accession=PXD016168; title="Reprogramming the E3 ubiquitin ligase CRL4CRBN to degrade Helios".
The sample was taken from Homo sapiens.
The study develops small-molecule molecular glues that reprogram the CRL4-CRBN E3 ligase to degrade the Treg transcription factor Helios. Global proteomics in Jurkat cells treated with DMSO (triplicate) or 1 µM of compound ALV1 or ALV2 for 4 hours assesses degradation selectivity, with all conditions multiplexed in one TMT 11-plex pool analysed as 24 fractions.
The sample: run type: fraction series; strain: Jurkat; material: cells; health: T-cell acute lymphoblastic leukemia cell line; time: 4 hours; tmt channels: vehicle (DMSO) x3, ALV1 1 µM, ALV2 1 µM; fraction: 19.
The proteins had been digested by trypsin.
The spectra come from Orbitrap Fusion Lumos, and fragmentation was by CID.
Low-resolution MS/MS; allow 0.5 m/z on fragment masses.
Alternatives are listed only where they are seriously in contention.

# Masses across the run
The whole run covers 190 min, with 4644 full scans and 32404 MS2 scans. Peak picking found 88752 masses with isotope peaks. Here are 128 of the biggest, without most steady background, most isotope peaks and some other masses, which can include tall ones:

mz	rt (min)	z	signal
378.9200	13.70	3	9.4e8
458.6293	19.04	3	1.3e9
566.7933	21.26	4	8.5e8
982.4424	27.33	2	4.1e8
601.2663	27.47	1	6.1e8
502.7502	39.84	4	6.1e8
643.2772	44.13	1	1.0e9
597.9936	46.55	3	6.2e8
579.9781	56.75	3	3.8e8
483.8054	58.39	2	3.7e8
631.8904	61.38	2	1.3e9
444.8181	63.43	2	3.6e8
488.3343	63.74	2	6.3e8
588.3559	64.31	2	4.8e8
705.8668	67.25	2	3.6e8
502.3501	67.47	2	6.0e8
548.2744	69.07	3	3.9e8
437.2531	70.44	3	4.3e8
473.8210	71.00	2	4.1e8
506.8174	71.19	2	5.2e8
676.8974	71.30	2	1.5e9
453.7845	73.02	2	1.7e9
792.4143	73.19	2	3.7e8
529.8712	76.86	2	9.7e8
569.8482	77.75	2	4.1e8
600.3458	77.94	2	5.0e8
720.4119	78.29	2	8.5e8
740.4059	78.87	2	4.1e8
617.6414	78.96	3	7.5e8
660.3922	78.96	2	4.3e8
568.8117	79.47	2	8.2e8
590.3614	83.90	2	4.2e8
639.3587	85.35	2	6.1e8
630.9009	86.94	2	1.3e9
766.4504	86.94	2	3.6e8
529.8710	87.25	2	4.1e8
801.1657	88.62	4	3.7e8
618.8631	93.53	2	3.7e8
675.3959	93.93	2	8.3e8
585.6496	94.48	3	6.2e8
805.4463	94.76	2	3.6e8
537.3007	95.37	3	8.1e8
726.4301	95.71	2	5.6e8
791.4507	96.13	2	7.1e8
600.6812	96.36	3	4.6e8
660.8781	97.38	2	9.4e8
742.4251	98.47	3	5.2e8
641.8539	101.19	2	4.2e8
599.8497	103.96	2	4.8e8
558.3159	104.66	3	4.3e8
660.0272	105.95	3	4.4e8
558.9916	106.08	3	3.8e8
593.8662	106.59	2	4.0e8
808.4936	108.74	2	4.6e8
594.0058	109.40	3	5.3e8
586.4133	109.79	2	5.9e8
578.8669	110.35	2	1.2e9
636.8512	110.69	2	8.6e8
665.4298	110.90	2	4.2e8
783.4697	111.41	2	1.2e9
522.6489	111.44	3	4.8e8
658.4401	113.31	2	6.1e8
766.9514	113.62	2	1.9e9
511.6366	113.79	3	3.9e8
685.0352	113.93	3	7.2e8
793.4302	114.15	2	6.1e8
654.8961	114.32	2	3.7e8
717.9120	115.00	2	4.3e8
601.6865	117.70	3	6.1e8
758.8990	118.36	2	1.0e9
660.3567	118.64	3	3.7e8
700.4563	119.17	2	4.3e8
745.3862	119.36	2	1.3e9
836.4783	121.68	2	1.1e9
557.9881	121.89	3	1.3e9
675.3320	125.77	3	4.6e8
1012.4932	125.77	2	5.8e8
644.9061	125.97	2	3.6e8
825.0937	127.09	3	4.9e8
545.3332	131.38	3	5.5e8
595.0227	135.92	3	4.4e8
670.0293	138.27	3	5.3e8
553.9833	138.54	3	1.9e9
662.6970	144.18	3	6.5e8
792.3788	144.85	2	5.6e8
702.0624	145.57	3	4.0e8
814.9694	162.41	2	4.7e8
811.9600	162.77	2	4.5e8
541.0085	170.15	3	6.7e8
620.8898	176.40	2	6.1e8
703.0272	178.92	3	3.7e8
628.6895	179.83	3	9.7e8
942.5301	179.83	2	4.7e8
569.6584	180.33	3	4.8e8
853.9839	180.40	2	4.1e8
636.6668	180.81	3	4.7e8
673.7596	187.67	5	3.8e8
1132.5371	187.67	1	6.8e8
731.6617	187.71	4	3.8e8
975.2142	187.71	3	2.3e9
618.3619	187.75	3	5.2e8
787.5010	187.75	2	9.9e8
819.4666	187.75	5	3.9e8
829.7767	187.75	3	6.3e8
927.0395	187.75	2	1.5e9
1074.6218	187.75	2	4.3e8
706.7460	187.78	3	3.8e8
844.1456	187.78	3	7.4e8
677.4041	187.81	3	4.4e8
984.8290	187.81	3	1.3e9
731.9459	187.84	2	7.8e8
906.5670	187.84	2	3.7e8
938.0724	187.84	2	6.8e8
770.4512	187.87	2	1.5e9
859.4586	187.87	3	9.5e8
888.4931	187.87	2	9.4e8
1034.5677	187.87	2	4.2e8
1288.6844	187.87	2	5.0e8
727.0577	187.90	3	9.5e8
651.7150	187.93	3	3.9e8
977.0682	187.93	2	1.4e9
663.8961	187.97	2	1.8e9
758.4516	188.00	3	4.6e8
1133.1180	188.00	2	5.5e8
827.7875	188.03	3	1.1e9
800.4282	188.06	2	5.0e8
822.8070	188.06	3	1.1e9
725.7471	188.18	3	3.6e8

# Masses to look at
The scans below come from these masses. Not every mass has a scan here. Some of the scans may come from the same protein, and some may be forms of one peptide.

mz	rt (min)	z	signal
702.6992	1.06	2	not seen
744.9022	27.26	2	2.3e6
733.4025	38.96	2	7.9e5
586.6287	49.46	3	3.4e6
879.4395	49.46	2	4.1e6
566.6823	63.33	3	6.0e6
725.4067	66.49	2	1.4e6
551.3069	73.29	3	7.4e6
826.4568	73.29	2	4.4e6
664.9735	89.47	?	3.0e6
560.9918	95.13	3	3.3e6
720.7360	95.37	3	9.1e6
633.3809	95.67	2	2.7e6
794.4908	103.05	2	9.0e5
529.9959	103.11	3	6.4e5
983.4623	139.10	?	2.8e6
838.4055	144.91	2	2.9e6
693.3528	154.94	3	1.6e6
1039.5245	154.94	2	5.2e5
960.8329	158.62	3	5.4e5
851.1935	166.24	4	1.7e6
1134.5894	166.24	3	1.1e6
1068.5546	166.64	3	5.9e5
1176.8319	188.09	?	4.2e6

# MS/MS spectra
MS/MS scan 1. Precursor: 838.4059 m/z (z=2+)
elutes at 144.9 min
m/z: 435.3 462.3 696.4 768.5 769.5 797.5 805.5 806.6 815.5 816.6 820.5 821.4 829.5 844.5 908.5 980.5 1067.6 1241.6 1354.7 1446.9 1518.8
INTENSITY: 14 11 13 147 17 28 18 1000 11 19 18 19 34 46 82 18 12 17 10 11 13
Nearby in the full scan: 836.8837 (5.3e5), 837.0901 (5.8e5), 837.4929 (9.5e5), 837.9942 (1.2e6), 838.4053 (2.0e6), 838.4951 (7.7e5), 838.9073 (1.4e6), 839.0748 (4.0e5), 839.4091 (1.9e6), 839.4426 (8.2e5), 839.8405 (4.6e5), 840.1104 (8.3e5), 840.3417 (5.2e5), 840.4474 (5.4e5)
Assigned peaks: 768.5: y(6)+, 908.5: b(6)+, 829.5: p-H2O++, 1241.6: b(9)+, 769.5: y(6)+ 13C, 435.3: y(3)+, 696.4: b(4)+, 462.3: b(2)+, 1354.7: b(10)+
Ranking:
  [TMT6plex]-TMM[Oxidation]SPDGFEIFR (good)
  [TMT6plex]-TM[Oxidation]MSPDGFEIFR (speculative)
The site of the modification is ambiguous.
Source protein: Trimethylguanosine synthase (TGS1, Q96RS0)

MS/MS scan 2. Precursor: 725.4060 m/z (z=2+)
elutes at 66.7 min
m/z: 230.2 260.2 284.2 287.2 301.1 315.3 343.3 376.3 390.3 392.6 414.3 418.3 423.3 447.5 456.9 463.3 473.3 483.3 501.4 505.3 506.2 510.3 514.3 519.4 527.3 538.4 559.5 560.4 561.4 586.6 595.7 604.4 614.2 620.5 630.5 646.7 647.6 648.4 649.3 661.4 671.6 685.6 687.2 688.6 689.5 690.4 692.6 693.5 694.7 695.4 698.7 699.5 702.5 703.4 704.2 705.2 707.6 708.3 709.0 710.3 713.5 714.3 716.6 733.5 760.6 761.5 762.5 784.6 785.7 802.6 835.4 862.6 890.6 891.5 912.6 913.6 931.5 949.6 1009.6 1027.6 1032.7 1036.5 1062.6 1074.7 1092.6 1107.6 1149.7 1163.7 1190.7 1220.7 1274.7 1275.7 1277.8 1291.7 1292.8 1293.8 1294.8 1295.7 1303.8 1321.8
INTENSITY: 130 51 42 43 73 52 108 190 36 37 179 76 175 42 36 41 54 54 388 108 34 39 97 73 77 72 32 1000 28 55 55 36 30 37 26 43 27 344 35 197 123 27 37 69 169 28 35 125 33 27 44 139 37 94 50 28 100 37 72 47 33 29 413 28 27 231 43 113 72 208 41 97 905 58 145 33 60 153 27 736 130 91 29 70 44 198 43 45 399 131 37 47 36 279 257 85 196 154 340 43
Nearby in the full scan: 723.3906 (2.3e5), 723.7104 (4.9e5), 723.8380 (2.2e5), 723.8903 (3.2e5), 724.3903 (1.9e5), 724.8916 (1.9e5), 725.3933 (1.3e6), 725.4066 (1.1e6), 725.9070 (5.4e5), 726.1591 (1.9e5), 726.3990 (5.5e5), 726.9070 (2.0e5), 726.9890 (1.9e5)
Assigned peaks: 560.4: y(3)+, 890.6: b(6)+, 716.6: p-H2O++, 501.4: b(3)-H2O+, 648.4: b(4)+, 761.5: b(5)+, 802.6: y(5)+, 376.3: y(1)+, 689.5: y(4)+, 1032.7: y(7)+, 784.6: y(5)-H2O+, 418.3: b(2)+, 519.4: b(3)+, 785.7: y(5)-H2O+ 13C, 1074.7: b(8)+, 931.5: y(6)+, 891.5: b(6)+ 13C, 1163.7: y(8)+, 287.2: b(1)+, 762.5: b(5)+ 13C, 463.3: y(2)+, 390.3: a(2)+, 649.3: b(4)+ 13C, 690.4: y(4)+ 13C, 561.4: y(3)+ 13C, 733.5: a(5)+, 630.5: b(4)-H2O+
Ranking:
  [TMT6plex]-GMTELEPSK[TMT6plex] (firm)
Source protein: Zinc transporter ZIP10 (SLC39A10, Q9ULF5)

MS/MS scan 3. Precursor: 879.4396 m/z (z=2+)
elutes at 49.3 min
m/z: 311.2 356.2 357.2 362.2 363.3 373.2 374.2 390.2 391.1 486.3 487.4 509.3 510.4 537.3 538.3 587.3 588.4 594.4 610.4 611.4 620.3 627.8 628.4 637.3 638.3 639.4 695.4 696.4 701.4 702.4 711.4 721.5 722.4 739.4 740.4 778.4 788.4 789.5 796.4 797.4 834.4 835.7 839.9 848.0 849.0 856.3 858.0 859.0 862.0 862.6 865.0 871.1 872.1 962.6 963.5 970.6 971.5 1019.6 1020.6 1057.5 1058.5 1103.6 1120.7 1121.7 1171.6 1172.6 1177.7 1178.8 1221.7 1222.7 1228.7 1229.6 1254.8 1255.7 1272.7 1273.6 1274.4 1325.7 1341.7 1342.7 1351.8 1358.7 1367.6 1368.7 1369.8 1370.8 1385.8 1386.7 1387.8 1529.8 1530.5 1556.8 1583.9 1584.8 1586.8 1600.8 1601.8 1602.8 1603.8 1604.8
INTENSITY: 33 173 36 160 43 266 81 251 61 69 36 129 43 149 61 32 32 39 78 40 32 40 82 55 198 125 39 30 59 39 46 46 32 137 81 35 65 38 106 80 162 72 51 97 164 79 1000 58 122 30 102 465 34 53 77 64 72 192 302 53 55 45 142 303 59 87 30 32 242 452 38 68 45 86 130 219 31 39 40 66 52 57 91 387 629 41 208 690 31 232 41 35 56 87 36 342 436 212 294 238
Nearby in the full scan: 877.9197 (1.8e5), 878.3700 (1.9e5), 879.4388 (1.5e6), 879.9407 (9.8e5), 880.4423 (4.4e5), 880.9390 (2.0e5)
Assigned peaks: 1368.7: y(13)+, 373.2: y(3)+, 390.2: b(1)+, 1221.7: y(12)+, 1385.8: b(11)+, 638.3: b(3)+, 1019.6: y(10)+, 356.2: y(3)-NH3+, 362.2: a(1)+, 537.3: b(2)+, 1120.7: y(11)+, 739.4: b(4)+, 1272.7: b(10)+, 509.3: a(2)+, 796.4: b(5)+, 1367.6: b(11)-H2O+, 1255.7: b(10)-NH3+, 374.2: y(3)+ 13C, 740.4: b(4)+ 13C, 610.4: a(3)+, 486.3: y(4)+, 788.4: y(7)+, 970.6: b(7)+, 391.1: b(1)+ 13C, 538.3: b(2)+ 13C, 701.4: y(6)+, 1171.6: b(9)+, 1583.9: b(13)+, 962.6: y(9)+, 1057.5: b(8)+, 1351.8: y(13)-NH3+, 721.5: b(4)-H2O+, 711.4: a(4)+, 1103.6: y(11)-NH3+, 789.5: y(7)+ 13C, 357.2: y(3)-NH3+ 13C, 778.4: b(5)-H2O+, 620.3: b(3)-H2O+, 587.3: y(5)+
Ranking:
  [TMT6plex]-C[Carbamidomethyl]FTTGSSSNTIPTR (firm)
Source protein: RecQ-mediated genome instability protein 1 (RMI1, Q9H9A7)

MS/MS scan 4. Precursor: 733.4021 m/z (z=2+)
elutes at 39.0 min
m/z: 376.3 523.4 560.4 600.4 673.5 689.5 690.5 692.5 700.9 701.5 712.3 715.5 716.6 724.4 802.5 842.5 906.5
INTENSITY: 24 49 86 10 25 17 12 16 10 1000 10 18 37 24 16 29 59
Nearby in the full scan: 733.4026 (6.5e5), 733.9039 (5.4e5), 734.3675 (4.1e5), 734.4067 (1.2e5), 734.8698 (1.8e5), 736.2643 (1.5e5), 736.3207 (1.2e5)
Against scan 2, this peptide measures about 15.99 Da heavier. Shared peaks include that scan's y(1)+ and y(3)+. Moved by the same mass: that scan's b(6)+ to 906.5.
Assigned peaks: 560.4: y(3)+, 906.5: b(6)+, 724.4: p-H2O++, 376.3: y(1)+
Ranking:
  [TMT6plex]-GM[Oxidation]TELEPSK[TMT6plex] (good)
Source protein: Zinc transporter ZIP10 (SLC39A10, Q9ULF5)

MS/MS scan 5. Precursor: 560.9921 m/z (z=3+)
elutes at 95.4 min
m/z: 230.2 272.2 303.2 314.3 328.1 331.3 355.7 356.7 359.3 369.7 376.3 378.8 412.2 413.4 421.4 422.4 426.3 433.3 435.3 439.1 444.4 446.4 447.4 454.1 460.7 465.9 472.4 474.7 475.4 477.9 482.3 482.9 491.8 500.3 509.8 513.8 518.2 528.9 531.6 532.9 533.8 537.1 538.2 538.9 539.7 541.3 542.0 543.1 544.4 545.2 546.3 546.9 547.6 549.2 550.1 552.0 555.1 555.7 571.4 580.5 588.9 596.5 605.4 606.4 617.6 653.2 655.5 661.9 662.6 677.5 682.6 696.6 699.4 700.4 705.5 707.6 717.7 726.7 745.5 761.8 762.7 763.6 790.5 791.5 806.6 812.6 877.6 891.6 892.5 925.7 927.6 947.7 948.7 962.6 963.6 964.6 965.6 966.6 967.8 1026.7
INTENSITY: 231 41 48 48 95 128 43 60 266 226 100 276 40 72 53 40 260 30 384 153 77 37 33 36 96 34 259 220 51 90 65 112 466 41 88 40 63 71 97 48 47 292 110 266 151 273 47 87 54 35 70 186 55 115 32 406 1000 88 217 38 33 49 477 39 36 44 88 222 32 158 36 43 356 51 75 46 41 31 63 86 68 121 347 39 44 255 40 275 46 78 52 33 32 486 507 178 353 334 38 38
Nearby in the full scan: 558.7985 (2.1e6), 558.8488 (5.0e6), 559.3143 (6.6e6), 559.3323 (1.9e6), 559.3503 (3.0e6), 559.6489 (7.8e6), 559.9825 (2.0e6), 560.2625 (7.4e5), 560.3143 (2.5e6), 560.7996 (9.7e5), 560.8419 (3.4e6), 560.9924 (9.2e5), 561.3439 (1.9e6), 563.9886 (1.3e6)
Assigned peaks: 555.1: p-H2O+++, 605.4: b(9)++, 491.8: b(7)++, 435.3: b(6)++, 699.4: y(6)+, 378.8: b(5)++, 359.3: y(3)+, 426.3: b(6)-H2O++, 472.4: y(4)+, 812.6: y(7)+, 661.9: b(10)++, 571.4: y(5)+, 546.9: b(8)-H2O++, 482.9: b(7)-H2O++, 328.1: b(4)++, 655.5: b(4)+, 925.7: y(8)+, 705.5: b(11)++, 700.4: y(6)+ 13C, 272.2: y(2)+, 500.3: b(3)-H2O+, 1026.7: y(9)+
Ranking:
  [TMT6plex]-NSSHTLLQVLSPR (firm)
Source protein: Lysine-specific demethylase 5A (KDM5A, P29375)

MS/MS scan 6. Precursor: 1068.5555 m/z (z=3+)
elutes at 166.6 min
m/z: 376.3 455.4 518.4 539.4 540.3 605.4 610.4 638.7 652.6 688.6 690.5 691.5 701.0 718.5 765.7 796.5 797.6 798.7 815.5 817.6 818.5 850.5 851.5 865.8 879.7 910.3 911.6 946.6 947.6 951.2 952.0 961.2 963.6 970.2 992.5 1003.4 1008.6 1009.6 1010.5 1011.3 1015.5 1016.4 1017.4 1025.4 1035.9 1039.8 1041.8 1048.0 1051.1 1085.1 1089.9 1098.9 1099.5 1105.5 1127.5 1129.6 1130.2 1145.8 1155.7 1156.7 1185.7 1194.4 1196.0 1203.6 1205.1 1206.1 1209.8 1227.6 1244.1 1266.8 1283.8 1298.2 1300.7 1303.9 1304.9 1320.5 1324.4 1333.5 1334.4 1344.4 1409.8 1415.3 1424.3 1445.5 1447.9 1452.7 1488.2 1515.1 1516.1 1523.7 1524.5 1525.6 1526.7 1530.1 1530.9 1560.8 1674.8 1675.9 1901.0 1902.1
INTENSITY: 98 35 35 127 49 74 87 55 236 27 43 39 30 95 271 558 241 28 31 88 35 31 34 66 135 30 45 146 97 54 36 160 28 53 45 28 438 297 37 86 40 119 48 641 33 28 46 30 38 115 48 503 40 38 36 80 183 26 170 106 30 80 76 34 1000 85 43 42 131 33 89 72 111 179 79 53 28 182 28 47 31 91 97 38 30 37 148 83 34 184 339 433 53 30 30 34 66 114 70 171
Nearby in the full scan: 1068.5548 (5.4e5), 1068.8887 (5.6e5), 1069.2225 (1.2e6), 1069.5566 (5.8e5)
Assigned peaks: 1205.1: b(19)++, 1025.4: b(16)++, 796.5: y(4)+, 1098.9: b(17)++, 1008.6: y(6)+, 1009.6: y(6)+ 13C, 765.7: b(10)++, 797.6: y(4)+ 13C, 652.6: b(8)++, 1333.5: b(21)++, 1303.9: b(8)+, 1155.7: y(7)+, 961.2: b(15)++, 946.6: b(7)+, 879.7: b(14)++, 1244.1: y(18)++, 539.4: y(2)+, 1156.7: y(7)+ 13C, 376.3: y(1)+, 947.6: b(7)+ 13C, 718.5: b(5)+, 1283.8: y(8)+, 817.6: b(6)+, 610.4: y(3)+, 1194.4: y(17)++, 1129.6: y(16)++, 1304.9: b(8)+ 13C, 605.4: b(4)+, 1901.0: y(15)+, 1674.8: y(13)+, 951.2: y(15)++, 540.3: y(2)+ 13C, 911.6: y(5)+, 690.5: a(5)+, 518.4: b(3)+, 818.5: b(6)+ 13C, 1560.8: y(11)+, 1266.8: y(8)-NH3+, 1530.1: b(10)+, 701.0: b(9)++, 1530.9: b(10)+ 13C
Ranking:
  [TMT6plex]-AGC[Carbamidomethyl]SIVEK[TMT6plex]PEGGGGYQFPDWAYK[TMT6plex] (firm)
Source protein: ETS translocation variant 3 (ETV3, P41162)

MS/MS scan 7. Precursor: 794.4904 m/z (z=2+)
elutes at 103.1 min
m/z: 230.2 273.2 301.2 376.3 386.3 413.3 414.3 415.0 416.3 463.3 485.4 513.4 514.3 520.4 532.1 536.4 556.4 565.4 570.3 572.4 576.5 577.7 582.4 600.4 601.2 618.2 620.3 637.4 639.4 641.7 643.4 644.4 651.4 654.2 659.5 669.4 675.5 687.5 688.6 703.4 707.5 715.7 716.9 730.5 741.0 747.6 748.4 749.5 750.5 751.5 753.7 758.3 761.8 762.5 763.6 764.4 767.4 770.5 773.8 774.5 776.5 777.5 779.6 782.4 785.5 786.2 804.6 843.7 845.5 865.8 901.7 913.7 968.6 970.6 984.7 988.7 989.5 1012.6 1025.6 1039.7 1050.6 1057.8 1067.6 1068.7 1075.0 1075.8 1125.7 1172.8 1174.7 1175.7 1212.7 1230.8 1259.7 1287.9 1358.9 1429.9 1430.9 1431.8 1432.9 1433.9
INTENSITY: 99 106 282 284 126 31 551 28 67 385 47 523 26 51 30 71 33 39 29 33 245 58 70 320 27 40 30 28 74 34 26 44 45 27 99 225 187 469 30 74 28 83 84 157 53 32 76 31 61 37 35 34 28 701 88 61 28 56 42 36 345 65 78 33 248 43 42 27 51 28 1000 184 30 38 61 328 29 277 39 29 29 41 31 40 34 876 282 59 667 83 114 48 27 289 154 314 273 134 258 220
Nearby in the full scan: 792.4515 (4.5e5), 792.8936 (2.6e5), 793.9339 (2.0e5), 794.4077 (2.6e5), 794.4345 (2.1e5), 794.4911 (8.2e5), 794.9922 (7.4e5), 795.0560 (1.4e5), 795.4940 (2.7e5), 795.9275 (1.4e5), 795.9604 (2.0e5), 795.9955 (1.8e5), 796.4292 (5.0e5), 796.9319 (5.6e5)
Assigned peaks: 901.7: y(6)+, 1075.8: y(8)+, 1174.7: y(9)+, 414.3: b(2)+, 513.4: b(3)+, 687.5: b(5)+, 463.3: y(2)+, 988.7: y(7)+, 600.4: b(4)+, 1287.9: y(10)+, 376.3: y(1)+, 1125.7: b(9)+, 301.2: b(1)+, 1012.6: b(8)+, 785.5: p-H2O++, 576.5: y(3)+, 669.4: b(5)-H2O+, 675.5: y(4)+, 913.7: b(7)+, 386.3: a(2)+, 1212.7: b(10)+, 273.2: a(1)+, 659.5: a(5)+, 1175.7: y(9)+ 13C, 582.4: b(4)-H2O+, 485.4: a(3)+, 644.4: y(10)++, 804.6: y(5)+, 970.6: y(7)-H2O+, 572.4: a(4)+, 688.6: b(5)+ 13C, 989.5: y(7)+ 13C, 601.2: b(4)+ 13C, 514.3: b(3)+ 13C
Ranking:
  [TMT6plex]-AIVSSPEVISK[TMT6plex] (firm)
Source protein: Cullin-9 (CUL9, Q8IWT3)

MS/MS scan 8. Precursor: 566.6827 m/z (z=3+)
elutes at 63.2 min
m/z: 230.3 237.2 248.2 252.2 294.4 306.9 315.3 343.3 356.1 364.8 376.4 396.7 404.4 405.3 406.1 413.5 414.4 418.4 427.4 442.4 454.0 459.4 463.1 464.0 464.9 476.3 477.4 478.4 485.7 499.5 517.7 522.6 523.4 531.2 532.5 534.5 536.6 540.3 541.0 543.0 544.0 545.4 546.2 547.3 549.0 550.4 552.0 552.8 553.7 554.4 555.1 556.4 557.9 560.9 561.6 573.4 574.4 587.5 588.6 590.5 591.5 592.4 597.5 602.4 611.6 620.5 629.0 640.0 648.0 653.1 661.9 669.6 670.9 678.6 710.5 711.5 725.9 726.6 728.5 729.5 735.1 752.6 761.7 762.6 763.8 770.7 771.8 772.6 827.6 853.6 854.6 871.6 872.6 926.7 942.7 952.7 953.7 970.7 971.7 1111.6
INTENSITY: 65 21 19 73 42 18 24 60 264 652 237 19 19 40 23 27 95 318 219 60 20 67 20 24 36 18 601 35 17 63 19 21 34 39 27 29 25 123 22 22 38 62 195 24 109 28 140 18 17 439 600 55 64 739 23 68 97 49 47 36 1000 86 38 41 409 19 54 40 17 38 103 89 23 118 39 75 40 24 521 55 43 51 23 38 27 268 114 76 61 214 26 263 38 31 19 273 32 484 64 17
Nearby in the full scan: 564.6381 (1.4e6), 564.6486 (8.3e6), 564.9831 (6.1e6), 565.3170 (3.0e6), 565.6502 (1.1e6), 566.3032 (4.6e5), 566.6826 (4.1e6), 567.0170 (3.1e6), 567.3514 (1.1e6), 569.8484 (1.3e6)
Assigned peaks: 591.5: y(3)+, 560.9: p-H2O+++, 364.8: y(4)++, 477.4: y(2)+, 728.5: y(4)+, 970.7: b(8)+, 554.4: b(9)++, 611.6: b(10)++, 952.7: b(8)-H2O+, 770.7: b(6)+, 871.6: b(7)+, 376.4: y(1)+, 427.4: b(7)-H2O++, 853.6: b(7)-H2O+, 678.6: y(11)++, 771.8: b(6)+ 13C, 661.9: b(11)++, 574.4: y(3)-NH3+, 414.4: a(2)+ or y(5)++, 669.6: b(5)+, 592.4: y(3)+ 13C, 711.5: y(4)-NH3+, 573.4: y(3)-H2O+, 459.4: y(2)-H2O+, 971.7: b(8)+ 13C, 827.6: y(5)+, 343.3: b(1)+, 442.4: b(2)+, 729.5: y(4)+ 13C, 629.0: y(10)++, 752.6: b(6)-H2O+, 710.5: y(4)-H2O+, 872.6: b(7)+ 13C, 544.0: y(8)++, 464.9: y(6)++, 478.4: y(2)+ 13C, 953.7: b(8)-H2O+ 13C, 854.6: b(7)-H2O+ 13C, 315.3: a(1)+
Ranking:
  [TMT6plex]-IVLGGTTVHNTK[TMT6plex] (firm)
Source protein: Vacuolar protein sorting-associated protein 45 (VPS45, Q9NRW7)

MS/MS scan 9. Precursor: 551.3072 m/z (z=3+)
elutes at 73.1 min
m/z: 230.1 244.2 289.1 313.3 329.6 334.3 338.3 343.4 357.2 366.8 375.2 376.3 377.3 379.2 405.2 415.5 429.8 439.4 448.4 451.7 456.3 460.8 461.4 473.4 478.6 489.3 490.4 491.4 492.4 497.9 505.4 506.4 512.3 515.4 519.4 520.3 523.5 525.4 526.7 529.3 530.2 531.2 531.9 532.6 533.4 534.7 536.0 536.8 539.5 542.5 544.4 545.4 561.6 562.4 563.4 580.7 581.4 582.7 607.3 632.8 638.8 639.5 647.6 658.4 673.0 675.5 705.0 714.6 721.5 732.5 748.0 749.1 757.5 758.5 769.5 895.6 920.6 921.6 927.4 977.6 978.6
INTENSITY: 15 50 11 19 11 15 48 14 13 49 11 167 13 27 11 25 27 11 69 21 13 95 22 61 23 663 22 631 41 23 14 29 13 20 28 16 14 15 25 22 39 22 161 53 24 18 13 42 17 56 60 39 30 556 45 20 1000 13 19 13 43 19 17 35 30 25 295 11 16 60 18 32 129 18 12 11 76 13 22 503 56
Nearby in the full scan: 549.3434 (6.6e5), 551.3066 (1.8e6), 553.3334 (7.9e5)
Assigned peaks: 581.4: b(9)++, 489.3: b(7)++, 491.4: y(2)+, 562.4: y(3)+, 977.6: b(7)+, 376.3: y(1)+, 757.5: b(5)+, 460.8: b(6)++, 920.6: b(6)+, 448.4: y(6)++, 473.4: y(2)-H2O+, 732.5: y(5)+, 544.4: y(3)-H2O+, 978.6: b(7)+ 13C, 366.8: y(5)++, 338.3: y(4)++, 563.4: y(3)+ 13C, 492.4: y(2)+ 13C, 658.4: b(4)+, 379.2: b(5)++, 675.5: y(4)+, 497.9: y(7)++, 529.3: b(3)+, 758.5: b(5)+ 13C, 377.3: y(1)+ 13C, 921.6: b(6)+ 13C
Ranking:
  [TMT6plex]-NNAEVYGIADK[TMT6plex] (firm)
Source protein: Trimethylguanosine synthase (TGS1, Q96RS0)

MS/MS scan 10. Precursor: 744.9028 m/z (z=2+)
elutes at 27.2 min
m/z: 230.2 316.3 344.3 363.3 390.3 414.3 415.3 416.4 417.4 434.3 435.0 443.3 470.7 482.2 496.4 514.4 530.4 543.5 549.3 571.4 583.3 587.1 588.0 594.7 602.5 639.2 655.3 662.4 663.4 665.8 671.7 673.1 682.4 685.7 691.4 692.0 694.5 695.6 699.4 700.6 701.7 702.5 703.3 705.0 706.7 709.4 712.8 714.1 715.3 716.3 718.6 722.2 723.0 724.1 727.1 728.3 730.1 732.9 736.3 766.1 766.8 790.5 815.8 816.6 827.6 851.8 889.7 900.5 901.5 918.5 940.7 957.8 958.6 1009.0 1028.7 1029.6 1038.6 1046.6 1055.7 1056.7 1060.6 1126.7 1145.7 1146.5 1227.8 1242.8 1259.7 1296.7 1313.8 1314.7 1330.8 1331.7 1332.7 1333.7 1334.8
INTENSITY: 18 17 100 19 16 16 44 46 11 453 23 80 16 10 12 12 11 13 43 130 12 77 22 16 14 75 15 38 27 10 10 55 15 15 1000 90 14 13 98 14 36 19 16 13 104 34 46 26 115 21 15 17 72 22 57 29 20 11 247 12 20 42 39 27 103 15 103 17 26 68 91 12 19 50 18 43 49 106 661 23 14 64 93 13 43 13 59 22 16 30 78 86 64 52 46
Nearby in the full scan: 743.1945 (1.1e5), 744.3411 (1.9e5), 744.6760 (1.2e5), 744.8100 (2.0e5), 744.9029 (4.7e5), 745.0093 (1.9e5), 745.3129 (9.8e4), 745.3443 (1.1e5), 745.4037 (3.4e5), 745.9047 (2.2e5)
Assigned peaks: 1055.7: b(7)+, 434.3: y(4)+, 736.3: p-H2O++, 571.4: b(3)+, 1046.6: y(9)+, 827.6: b(5)+, 344.3: b(1)+, 699.4: b(4)+, 1145.7: y(10)+, 940.7: b(6)+, 443.3: b(2)+, 918.5: y(8)+, 1126.7: b(8)+, 1038.6: b(7)-NH3+, 416.4: y(4)-H2O+, 415.3: a(2)+, 549.3: y(5)+, 1029.6: y(9)-NH3+, 1227.8: b(9)+, 790.5: y(7)+, 662.4: y(6)+, 1314.7: b(10)+, 901.5: y(8)-NH3+, 1056.7: b(7)+ 13C, 1296.7: b(10)-H2O+, 700.6: b(4)+ 13C, 1146.5: y(10)+ 13C
Ranking:
  [TMT6plex]-NVQQQLDATSR (firm)
Source protein: TIMELESS-interacting protein (TIPIN, Q9BVW5)

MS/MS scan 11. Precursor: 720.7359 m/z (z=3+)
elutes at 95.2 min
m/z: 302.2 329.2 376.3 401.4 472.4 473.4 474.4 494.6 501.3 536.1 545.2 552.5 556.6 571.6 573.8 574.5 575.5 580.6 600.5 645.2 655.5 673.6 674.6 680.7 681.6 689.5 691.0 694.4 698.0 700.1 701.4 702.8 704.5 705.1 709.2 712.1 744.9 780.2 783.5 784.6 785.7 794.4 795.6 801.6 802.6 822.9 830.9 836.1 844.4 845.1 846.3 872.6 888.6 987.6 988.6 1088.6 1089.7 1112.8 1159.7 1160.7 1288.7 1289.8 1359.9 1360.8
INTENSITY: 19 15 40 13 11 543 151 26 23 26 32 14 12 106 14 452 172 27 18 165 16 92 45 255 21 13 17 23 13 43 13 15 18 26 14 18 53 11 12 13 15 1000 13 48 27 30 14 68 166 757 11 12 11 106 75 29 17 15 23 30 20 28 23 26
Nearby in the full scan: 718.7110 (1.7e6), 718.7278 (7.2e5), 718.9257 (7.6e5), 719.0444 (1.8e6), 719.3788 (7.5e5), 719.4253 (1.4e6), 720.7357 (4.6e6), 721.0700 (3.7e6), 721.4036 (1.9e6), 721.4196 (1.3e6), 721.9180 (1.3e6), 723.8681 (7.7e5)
Assigned peaks: 473.4: y(2)+, 574.5: y(3)+, 680.7: b(11)++, 575.5: y(3)+ 13C, 844.4: b(14)++, 645.2: b(10)++, 474.4: y(2)+ 13C, 987.6: b(7)+, 571.6: b(9)-H2O++, 673.6: y(4)+, 988.6: b(7)+ 13C, 801.6: y(5)+, 674.6: y(4)+ 13C, 376.3: y(1)+, 545.2: b(8)++, 1088.6: b(8)+, 802.6: y(5)+ 13C, 580.6: b(9)++, 536.1: b(8)-H2O++, 1159.7: b(9)+, 501.3: y(7)++, 1359.9: b(11)+, 1288.7: b(10)+, 1089.7: b(8)+ 13C
Ranking:
  [TMT6plex]-NTTNDLVTAEAQVTPK[TMT6plex] (firm)
Source protein: RecQ-mediated genome instability protein 1 (RMI1, Q9H9A7)

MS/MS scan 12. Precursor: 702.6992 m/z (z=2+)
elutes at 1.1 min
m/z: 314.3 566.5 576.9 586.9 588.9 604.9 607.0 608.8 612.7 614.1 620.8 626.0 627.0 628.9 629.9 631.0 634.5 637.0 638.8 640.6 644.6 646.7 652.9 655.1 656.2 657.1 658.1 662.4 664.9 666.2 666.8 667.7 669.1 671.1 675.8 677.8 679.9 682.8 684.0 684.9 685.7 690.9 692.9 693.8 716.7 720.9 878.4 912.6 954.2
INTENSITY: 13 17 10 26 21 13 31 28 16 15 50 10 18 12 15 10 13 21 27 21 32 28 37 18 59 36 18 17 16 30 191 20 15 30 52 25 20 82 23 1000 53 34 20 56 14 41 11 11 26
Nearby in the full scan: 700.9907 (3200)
Assigned peaks: no ion series assigned
Ranking: none found

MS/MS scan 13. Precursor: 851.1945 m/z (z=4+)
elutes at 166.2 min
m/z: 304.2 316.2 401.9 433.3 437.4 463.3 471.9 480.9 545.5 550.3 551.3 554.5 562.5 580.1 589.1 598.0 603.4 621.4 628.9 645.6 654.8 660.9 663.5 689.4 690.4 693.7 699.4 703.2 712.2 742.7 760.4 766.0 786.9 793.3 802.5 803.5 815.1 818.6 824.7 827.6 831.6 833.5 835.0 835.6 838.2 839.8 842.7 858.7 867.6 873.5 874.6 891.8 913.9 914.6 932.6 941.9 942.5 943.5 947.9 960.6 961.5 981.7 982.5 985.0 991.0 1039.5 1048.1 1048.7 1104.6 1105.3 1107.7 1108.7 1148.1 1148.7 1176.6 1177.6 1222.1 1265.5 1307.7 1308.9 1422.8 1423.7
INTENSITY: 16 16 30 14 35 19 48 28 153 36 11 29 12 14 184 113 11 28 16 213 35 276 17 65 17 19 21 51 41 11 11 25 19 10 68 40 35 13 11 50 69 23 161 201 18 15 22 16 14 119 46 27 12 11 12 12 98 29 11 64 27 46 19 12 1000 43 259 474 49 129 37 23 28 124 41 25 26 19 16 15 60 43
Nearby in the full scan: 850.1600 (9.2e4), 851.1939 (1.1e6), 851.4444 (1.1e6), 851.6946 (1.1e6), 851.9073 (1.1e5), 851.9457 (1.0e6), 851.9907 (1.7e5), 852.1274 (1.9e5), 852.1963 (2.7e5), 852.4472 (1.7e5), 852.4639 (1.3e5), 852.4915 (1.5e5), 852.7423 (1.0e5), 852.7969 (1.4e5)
Assigned peaks: 991.0: y(16)++, 660.9: y(16)+++, 1048.1: y(17)++, 835.0: y(13)++, 545.5: y(3)-NH3+ or b(8)-H2O++, 873.5: b(6)+, 598.0: b(9)++, 802.5: b(5)+, 689.4: b(4)+, 960.6: b(7)+, 1422.8: b(11)+, 1104.6: y(18)++, 981.7: y(16)-H2O++, 874.6: b(6)+ 13C, 1423.7: b(11)+ 13C, 1176.6: b(9)-H2O+, 803.5: b(5)+ 13C, 1107.7: b(8)+, 1148.1: y(19)++, 961.5: b(7)+ 13C, 891.8: y(14)++, 1108.7: b(8)+ 13C, 690.4: b(4)+ 13C
Ranking:
  [TMT6plex]-SENEIASFSLDPTLPSVESQHQITEGK[TMT6plex] (firm)
Source protein: Probable E3 ubiquitin-protein ligase HERC1 (HERC1, Q15751)

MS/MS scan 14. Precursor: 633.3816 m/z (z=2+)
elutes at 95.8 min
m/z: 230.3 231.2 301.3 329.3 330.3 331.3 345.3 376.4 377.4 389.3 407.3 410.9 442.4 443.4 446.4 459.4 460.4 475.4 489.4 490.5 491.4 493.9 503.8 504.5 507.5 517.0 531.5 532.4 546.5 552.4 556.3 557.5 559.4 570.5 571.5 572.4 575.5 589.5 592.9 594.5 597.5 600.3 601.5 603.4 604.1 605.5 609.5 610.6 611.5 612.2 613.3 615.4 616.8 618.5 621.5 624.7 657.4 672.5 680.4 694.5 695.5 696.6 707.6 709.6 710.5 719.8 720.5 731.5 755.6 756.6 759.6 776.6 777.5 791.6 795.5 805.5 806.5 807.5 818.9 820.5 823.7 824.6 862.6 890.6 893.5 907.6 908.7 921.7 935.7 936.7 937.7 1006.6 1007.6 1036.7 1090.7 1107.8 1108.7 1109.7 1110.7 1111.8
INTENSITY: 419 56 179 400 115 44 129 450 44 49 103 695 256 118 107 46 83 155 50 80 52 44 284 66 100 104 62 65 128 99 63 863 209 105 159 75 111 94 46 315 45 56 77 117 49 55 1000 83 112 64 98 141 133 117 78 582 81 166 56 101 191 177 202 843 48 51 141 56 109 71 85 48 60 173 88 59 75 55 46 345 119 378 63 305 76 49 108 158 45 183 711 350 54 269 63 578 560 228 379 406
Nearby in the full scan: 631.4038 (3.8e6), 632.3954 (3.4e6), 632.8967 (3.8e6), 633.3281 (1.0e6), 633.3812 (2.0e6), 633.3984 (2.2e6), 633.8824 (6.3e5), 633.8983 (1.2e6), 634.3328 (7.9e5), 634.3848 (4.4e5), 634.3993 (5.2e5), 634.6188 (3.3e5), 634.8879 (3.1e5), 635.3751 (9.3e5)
Assigned peaks: 410.9: y(5)++, 624.7: p-H2O++, 376.4: y(1)+, 820.5: y(5)+, 594.5: y(3)+, 890.6: b(6)+, 559.4: b(3)+, 707.6: y(4)+, 672.5: b(4)+, 921.7: y(6)+, 345.3: b(1)+, 446.4: b(2)+, 507.5: y(2)+, 759.6: b(5)+, 490.5: y(2)-NH3+, 862.6: a(6)+, 531.5: a(3)+, 731.5: a(5)+, 489.4: y(2)-H2O+, 377.4: y(1)+ 13C
Ranking:
  [TMT6plex]-DTLISMK[TMT6plex] (firm)
Source protein: Probable E3 ubiquitin-protein ligase HERC1 (HERC1, Q15751)

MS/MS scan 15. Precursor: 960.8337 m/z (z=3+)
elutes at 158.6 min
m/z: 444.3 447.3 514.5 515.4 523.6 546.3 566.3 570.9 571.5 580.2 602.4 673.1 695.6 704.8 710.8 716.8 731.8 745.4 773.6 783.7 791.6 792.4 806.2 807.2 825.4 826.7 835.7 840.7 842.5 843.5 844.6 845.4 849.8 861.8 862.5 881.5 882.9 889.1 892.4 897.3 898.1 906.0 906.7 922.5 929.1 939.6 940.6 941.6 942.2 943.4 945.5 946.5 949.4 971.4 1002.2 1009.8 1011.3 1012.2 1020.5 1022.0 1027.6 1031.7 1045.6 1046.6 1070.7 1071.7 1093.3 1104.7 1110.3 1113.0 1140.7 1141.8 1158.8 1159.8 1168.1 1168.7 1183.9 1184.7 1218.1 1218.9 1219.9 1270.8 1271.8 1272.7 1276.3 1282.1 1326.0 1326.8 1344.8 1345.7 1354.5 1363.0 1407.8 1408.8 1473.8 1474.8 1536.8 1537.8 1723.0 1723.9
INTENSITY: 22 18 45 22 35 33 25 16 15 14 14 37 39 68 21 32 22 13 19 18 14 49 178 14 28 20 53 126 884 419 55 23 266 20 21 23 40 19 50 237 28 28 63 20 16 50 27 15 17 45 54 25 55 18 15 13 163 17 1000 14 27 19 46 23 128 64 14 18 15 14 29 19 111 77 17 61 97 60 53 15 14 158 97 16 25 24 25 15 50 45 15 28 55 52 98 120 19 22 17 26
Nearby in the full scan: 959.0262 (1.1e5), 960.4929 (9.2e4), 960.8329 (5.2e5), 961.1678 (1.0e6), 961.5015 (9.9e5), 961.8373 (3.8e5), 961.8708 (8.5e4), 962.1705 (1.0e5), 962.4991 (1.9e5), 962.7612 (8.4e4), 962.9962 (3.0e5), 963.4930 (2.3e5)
Assigned peaks: 1020.5: b(17)++, 842.5: y(8)+, 843.5: y(8)+ 13C, 849.8: b(14)++, 897.3: b(15)-H2O++, 806.2: b(13)++, 1011.3: b(17)-H2O++, 1270.8: y(12)+, 1070.7: y(10)+, 840.7: b(14)-H2O++, 1158.8: b(10)+, 1473.8: b(12)+, 1271.8: y(12)+ 13C, 1183.9: y(22)++ or y(11)+, 1159.8: b(10)+ 13C, 1071.7: y(10)+ 13C, 1407.8: y(13)+, 1408.8: y(13)+ 13C, 939.6: y(9)-H2O+, 1344.8: b(11)+, 1045.6: b(9)+, 1345.7: b(11)+ 13C, 546.3: y(5)+, 906.0: b(15)++, 1027.6: b(9)-H2O+, 1046.6: b(9)+ 13C, 444.3: b(2)+, 1723.0: y(15)+
Ranking:
  [TMT6plex]-TLASNGANSIWEHSLLDPAQVQSGR (firm)
Source protein: ARF GTPase-activating protein GIT1 (GIT1, Q9Y2X7)

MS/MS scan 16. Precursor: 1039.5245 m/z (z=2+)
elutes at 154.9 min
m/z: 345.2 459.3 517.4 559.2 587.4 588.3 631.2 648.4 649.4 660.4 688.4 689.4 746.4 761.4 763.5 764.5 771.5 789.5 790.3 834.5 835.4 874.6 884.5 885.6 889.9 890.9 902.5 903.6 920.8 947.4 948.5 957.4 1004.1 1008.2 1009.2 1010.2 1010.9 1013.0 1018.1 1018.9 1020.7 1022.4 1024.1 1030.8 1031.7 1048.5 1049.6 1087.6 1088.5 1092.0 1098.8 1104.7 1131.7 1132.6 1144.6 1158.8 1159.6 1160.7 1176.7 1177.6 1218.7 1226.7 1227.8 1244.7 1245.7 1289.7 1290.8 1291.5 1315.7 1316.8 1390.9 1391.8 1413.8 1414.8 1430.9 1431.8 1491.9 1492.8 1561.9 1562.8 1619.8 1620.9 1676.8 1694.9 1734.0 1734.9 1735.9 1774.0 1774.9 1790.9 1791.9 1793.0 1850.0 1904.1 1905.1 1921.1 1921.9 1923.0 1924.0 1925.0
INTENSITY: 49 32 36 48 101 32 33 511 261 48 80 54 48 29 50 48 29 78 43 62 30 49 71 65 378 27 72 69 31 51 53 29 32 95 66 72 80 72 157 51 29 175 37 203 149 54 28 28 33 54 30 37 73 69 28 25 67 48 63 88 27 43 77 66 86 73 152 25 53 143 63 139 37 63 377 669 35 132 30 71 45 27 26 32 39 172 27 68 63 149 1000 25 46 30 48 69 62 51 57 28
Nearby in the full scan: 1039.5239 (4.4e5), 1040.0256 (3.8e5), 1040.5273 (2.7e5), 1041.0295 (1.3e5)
Assigned peaks: 648.4: y(6)+, 1430.9: b(11)+, 649.4: y(6)+ 13C, 1030.8: p-H2O++, 1790.9: b(15)+, 587.4: b(3)+, 688.4: b(4)+, 789.5: b(5)+, 1227.8: b(9)-NH3+, 1131.7: b(8)+, 1289.7: y(12)+, 902.5: b(6)+, 884.5: b(6)-H2O+, 1159.6: y(11)-NH3+, 1244.7: b(9)+, 1176.7: y(11)+, 1390.9: y(13)+, 834.5: y(8)+, 1048.5: y(10)+, 1315.7: b(10)+, 763.5: y(7)+, 345.2: b(1)+, 874.6: a(6)+, 660.4: a(4)+, 1160.7: y(11)-NH3+ 13C, 1619.8: y(15)+, 790.3: b(5)+ 13C, 1226.7: b(9)-H2O+, 1734.0: y(16)+, 1413.8: b(11)-NH3+, 517.4: y(5)+, 1491.9: y(14)+, 588.3: b(3)+ 13C, 459.3: b(2)+, 1561.9: b(12)+, 835.4: y(8)+ 13C, 1904.1: b(16)+, 771.5: b(5)-H2O+, 761.4: a(5)+, 1049.6: y(10)+ 13C, 1620.9: y(15)+ 13C
Ranking:
  [TMT6plex]-DNQTTLQTLADMGGDLR (firm)
Source protein: Probable E3 ubiquitin-protein ligase HERC1 (HERC1, Q15751)

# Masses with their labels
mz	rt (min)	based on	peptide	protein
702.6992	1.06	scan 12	not assigned	-
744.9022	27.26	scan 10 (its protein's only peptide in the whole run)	[TMT6plex]-NVQQQLDATSR	TIPIN (rests on one peptide)
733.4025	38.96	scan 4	[TMT6plex]-GM[Oxidation]TELEPSK[TMT6plex]	SLC39A10
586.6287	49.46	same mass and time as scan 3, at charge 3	[TMT6plex]-C[Carbamidomethyl]FTTGSSSNTIPTR	RMI1
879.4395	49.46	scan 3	[TMT6plex]-C[Carbamidomethyl]FTTGSSSNTIPTR	RMI1
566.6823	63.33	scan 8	[TMT6plex]-IVLGGTTVHNTK[TMT6plex]	VPS45
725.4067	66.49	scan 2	[TMT6plex]-GMTELEPSK[TMT6plex]	SLC39A10
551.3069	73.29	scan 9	[TMT6plex]-NNAEVYGIADK[TMT6plex]	TGS1
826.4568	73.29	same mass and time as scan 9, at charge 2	[TMT6plex]-NNAEVYGIADK[TMT6plex]	TGS1
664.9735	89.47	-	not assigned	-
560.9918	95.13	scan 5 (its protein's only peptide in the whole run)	[TMT6plex]-NSSHTLLQVLSPR	KDM5A (rests on one peptide)
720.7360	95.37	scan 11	[TMT6plex]-NTTNDLVTAEAQVTPK[TMT6plex]	RMI1
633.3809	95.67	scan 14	[TMT6plex]-DTLISMK[TMT6plex]	HERC1
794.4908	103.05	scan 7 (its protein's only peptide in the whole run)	[TMT6plex]-AIVSSPEVISK[TMT6plex]	CUL9 (rests on one peptide)
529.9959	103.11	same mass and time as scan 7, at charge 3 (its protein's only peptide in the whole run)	[TMT6plex]-AIVSSPEVISK[TMT6plex]	CUL9 (rests on one peptide)
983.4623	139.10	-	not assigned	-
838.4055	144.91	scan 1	[TMT6plex]-TMM[Oxidation]SPDGFEIFR (site uncertain)	TGS1
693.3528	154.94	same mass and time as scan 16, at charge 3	[TMT6plex]-DNQTTLQTLADMGGDLR	HERC1
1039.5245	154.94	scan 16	[TMT6plex]-DNQTTLQTLADMGGDLR	HERC1
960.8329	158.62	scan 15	[TMT6plex]-TLASNGANSIWEHSLLDPAQVQSGR	GIT1
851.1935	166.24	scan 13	[TMT6plex]-SENEIASFSLDPTLPSVESQHQITEGK[TMT6plex]	HERC1
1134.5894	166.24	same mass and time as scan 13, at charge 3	[TMT6plex]-SENEIASFSLDPTLPSVESQHQITEGK[TMT6plex]	HERC1
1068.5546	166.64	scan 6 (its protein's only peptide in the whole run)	[TMT6plex]-AGC[Carbamidomethyl]SIVEK[TMT6plex]PEGGGGYQFPDWAYK[TMT6plex]	ETV3 (rests on one peptide)
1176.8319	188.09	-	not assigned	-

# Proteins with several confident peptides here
- Scans 1 and 9: 2 peptides of Trimethylguanosine synthase (TGS1, Q96RS0). These scans cover residues 730-740 and 781-792 of its 853 residues.
- Scans 3 and 11: 2 peptides of RecQ-mediated genome instability protein 1 (RMI1, Q9H9A7). These scans cover residues 110-125 and 268-281 of its 625 residues.
- Scans 13, 14 and 16: 3 peptides of Probable E3 ubiquitin-protein ligase HERC1 (HERC1, Q15751). These scans cover residues 2459-2485, 3401-3417 and 3627-3633 of its 4861 residues.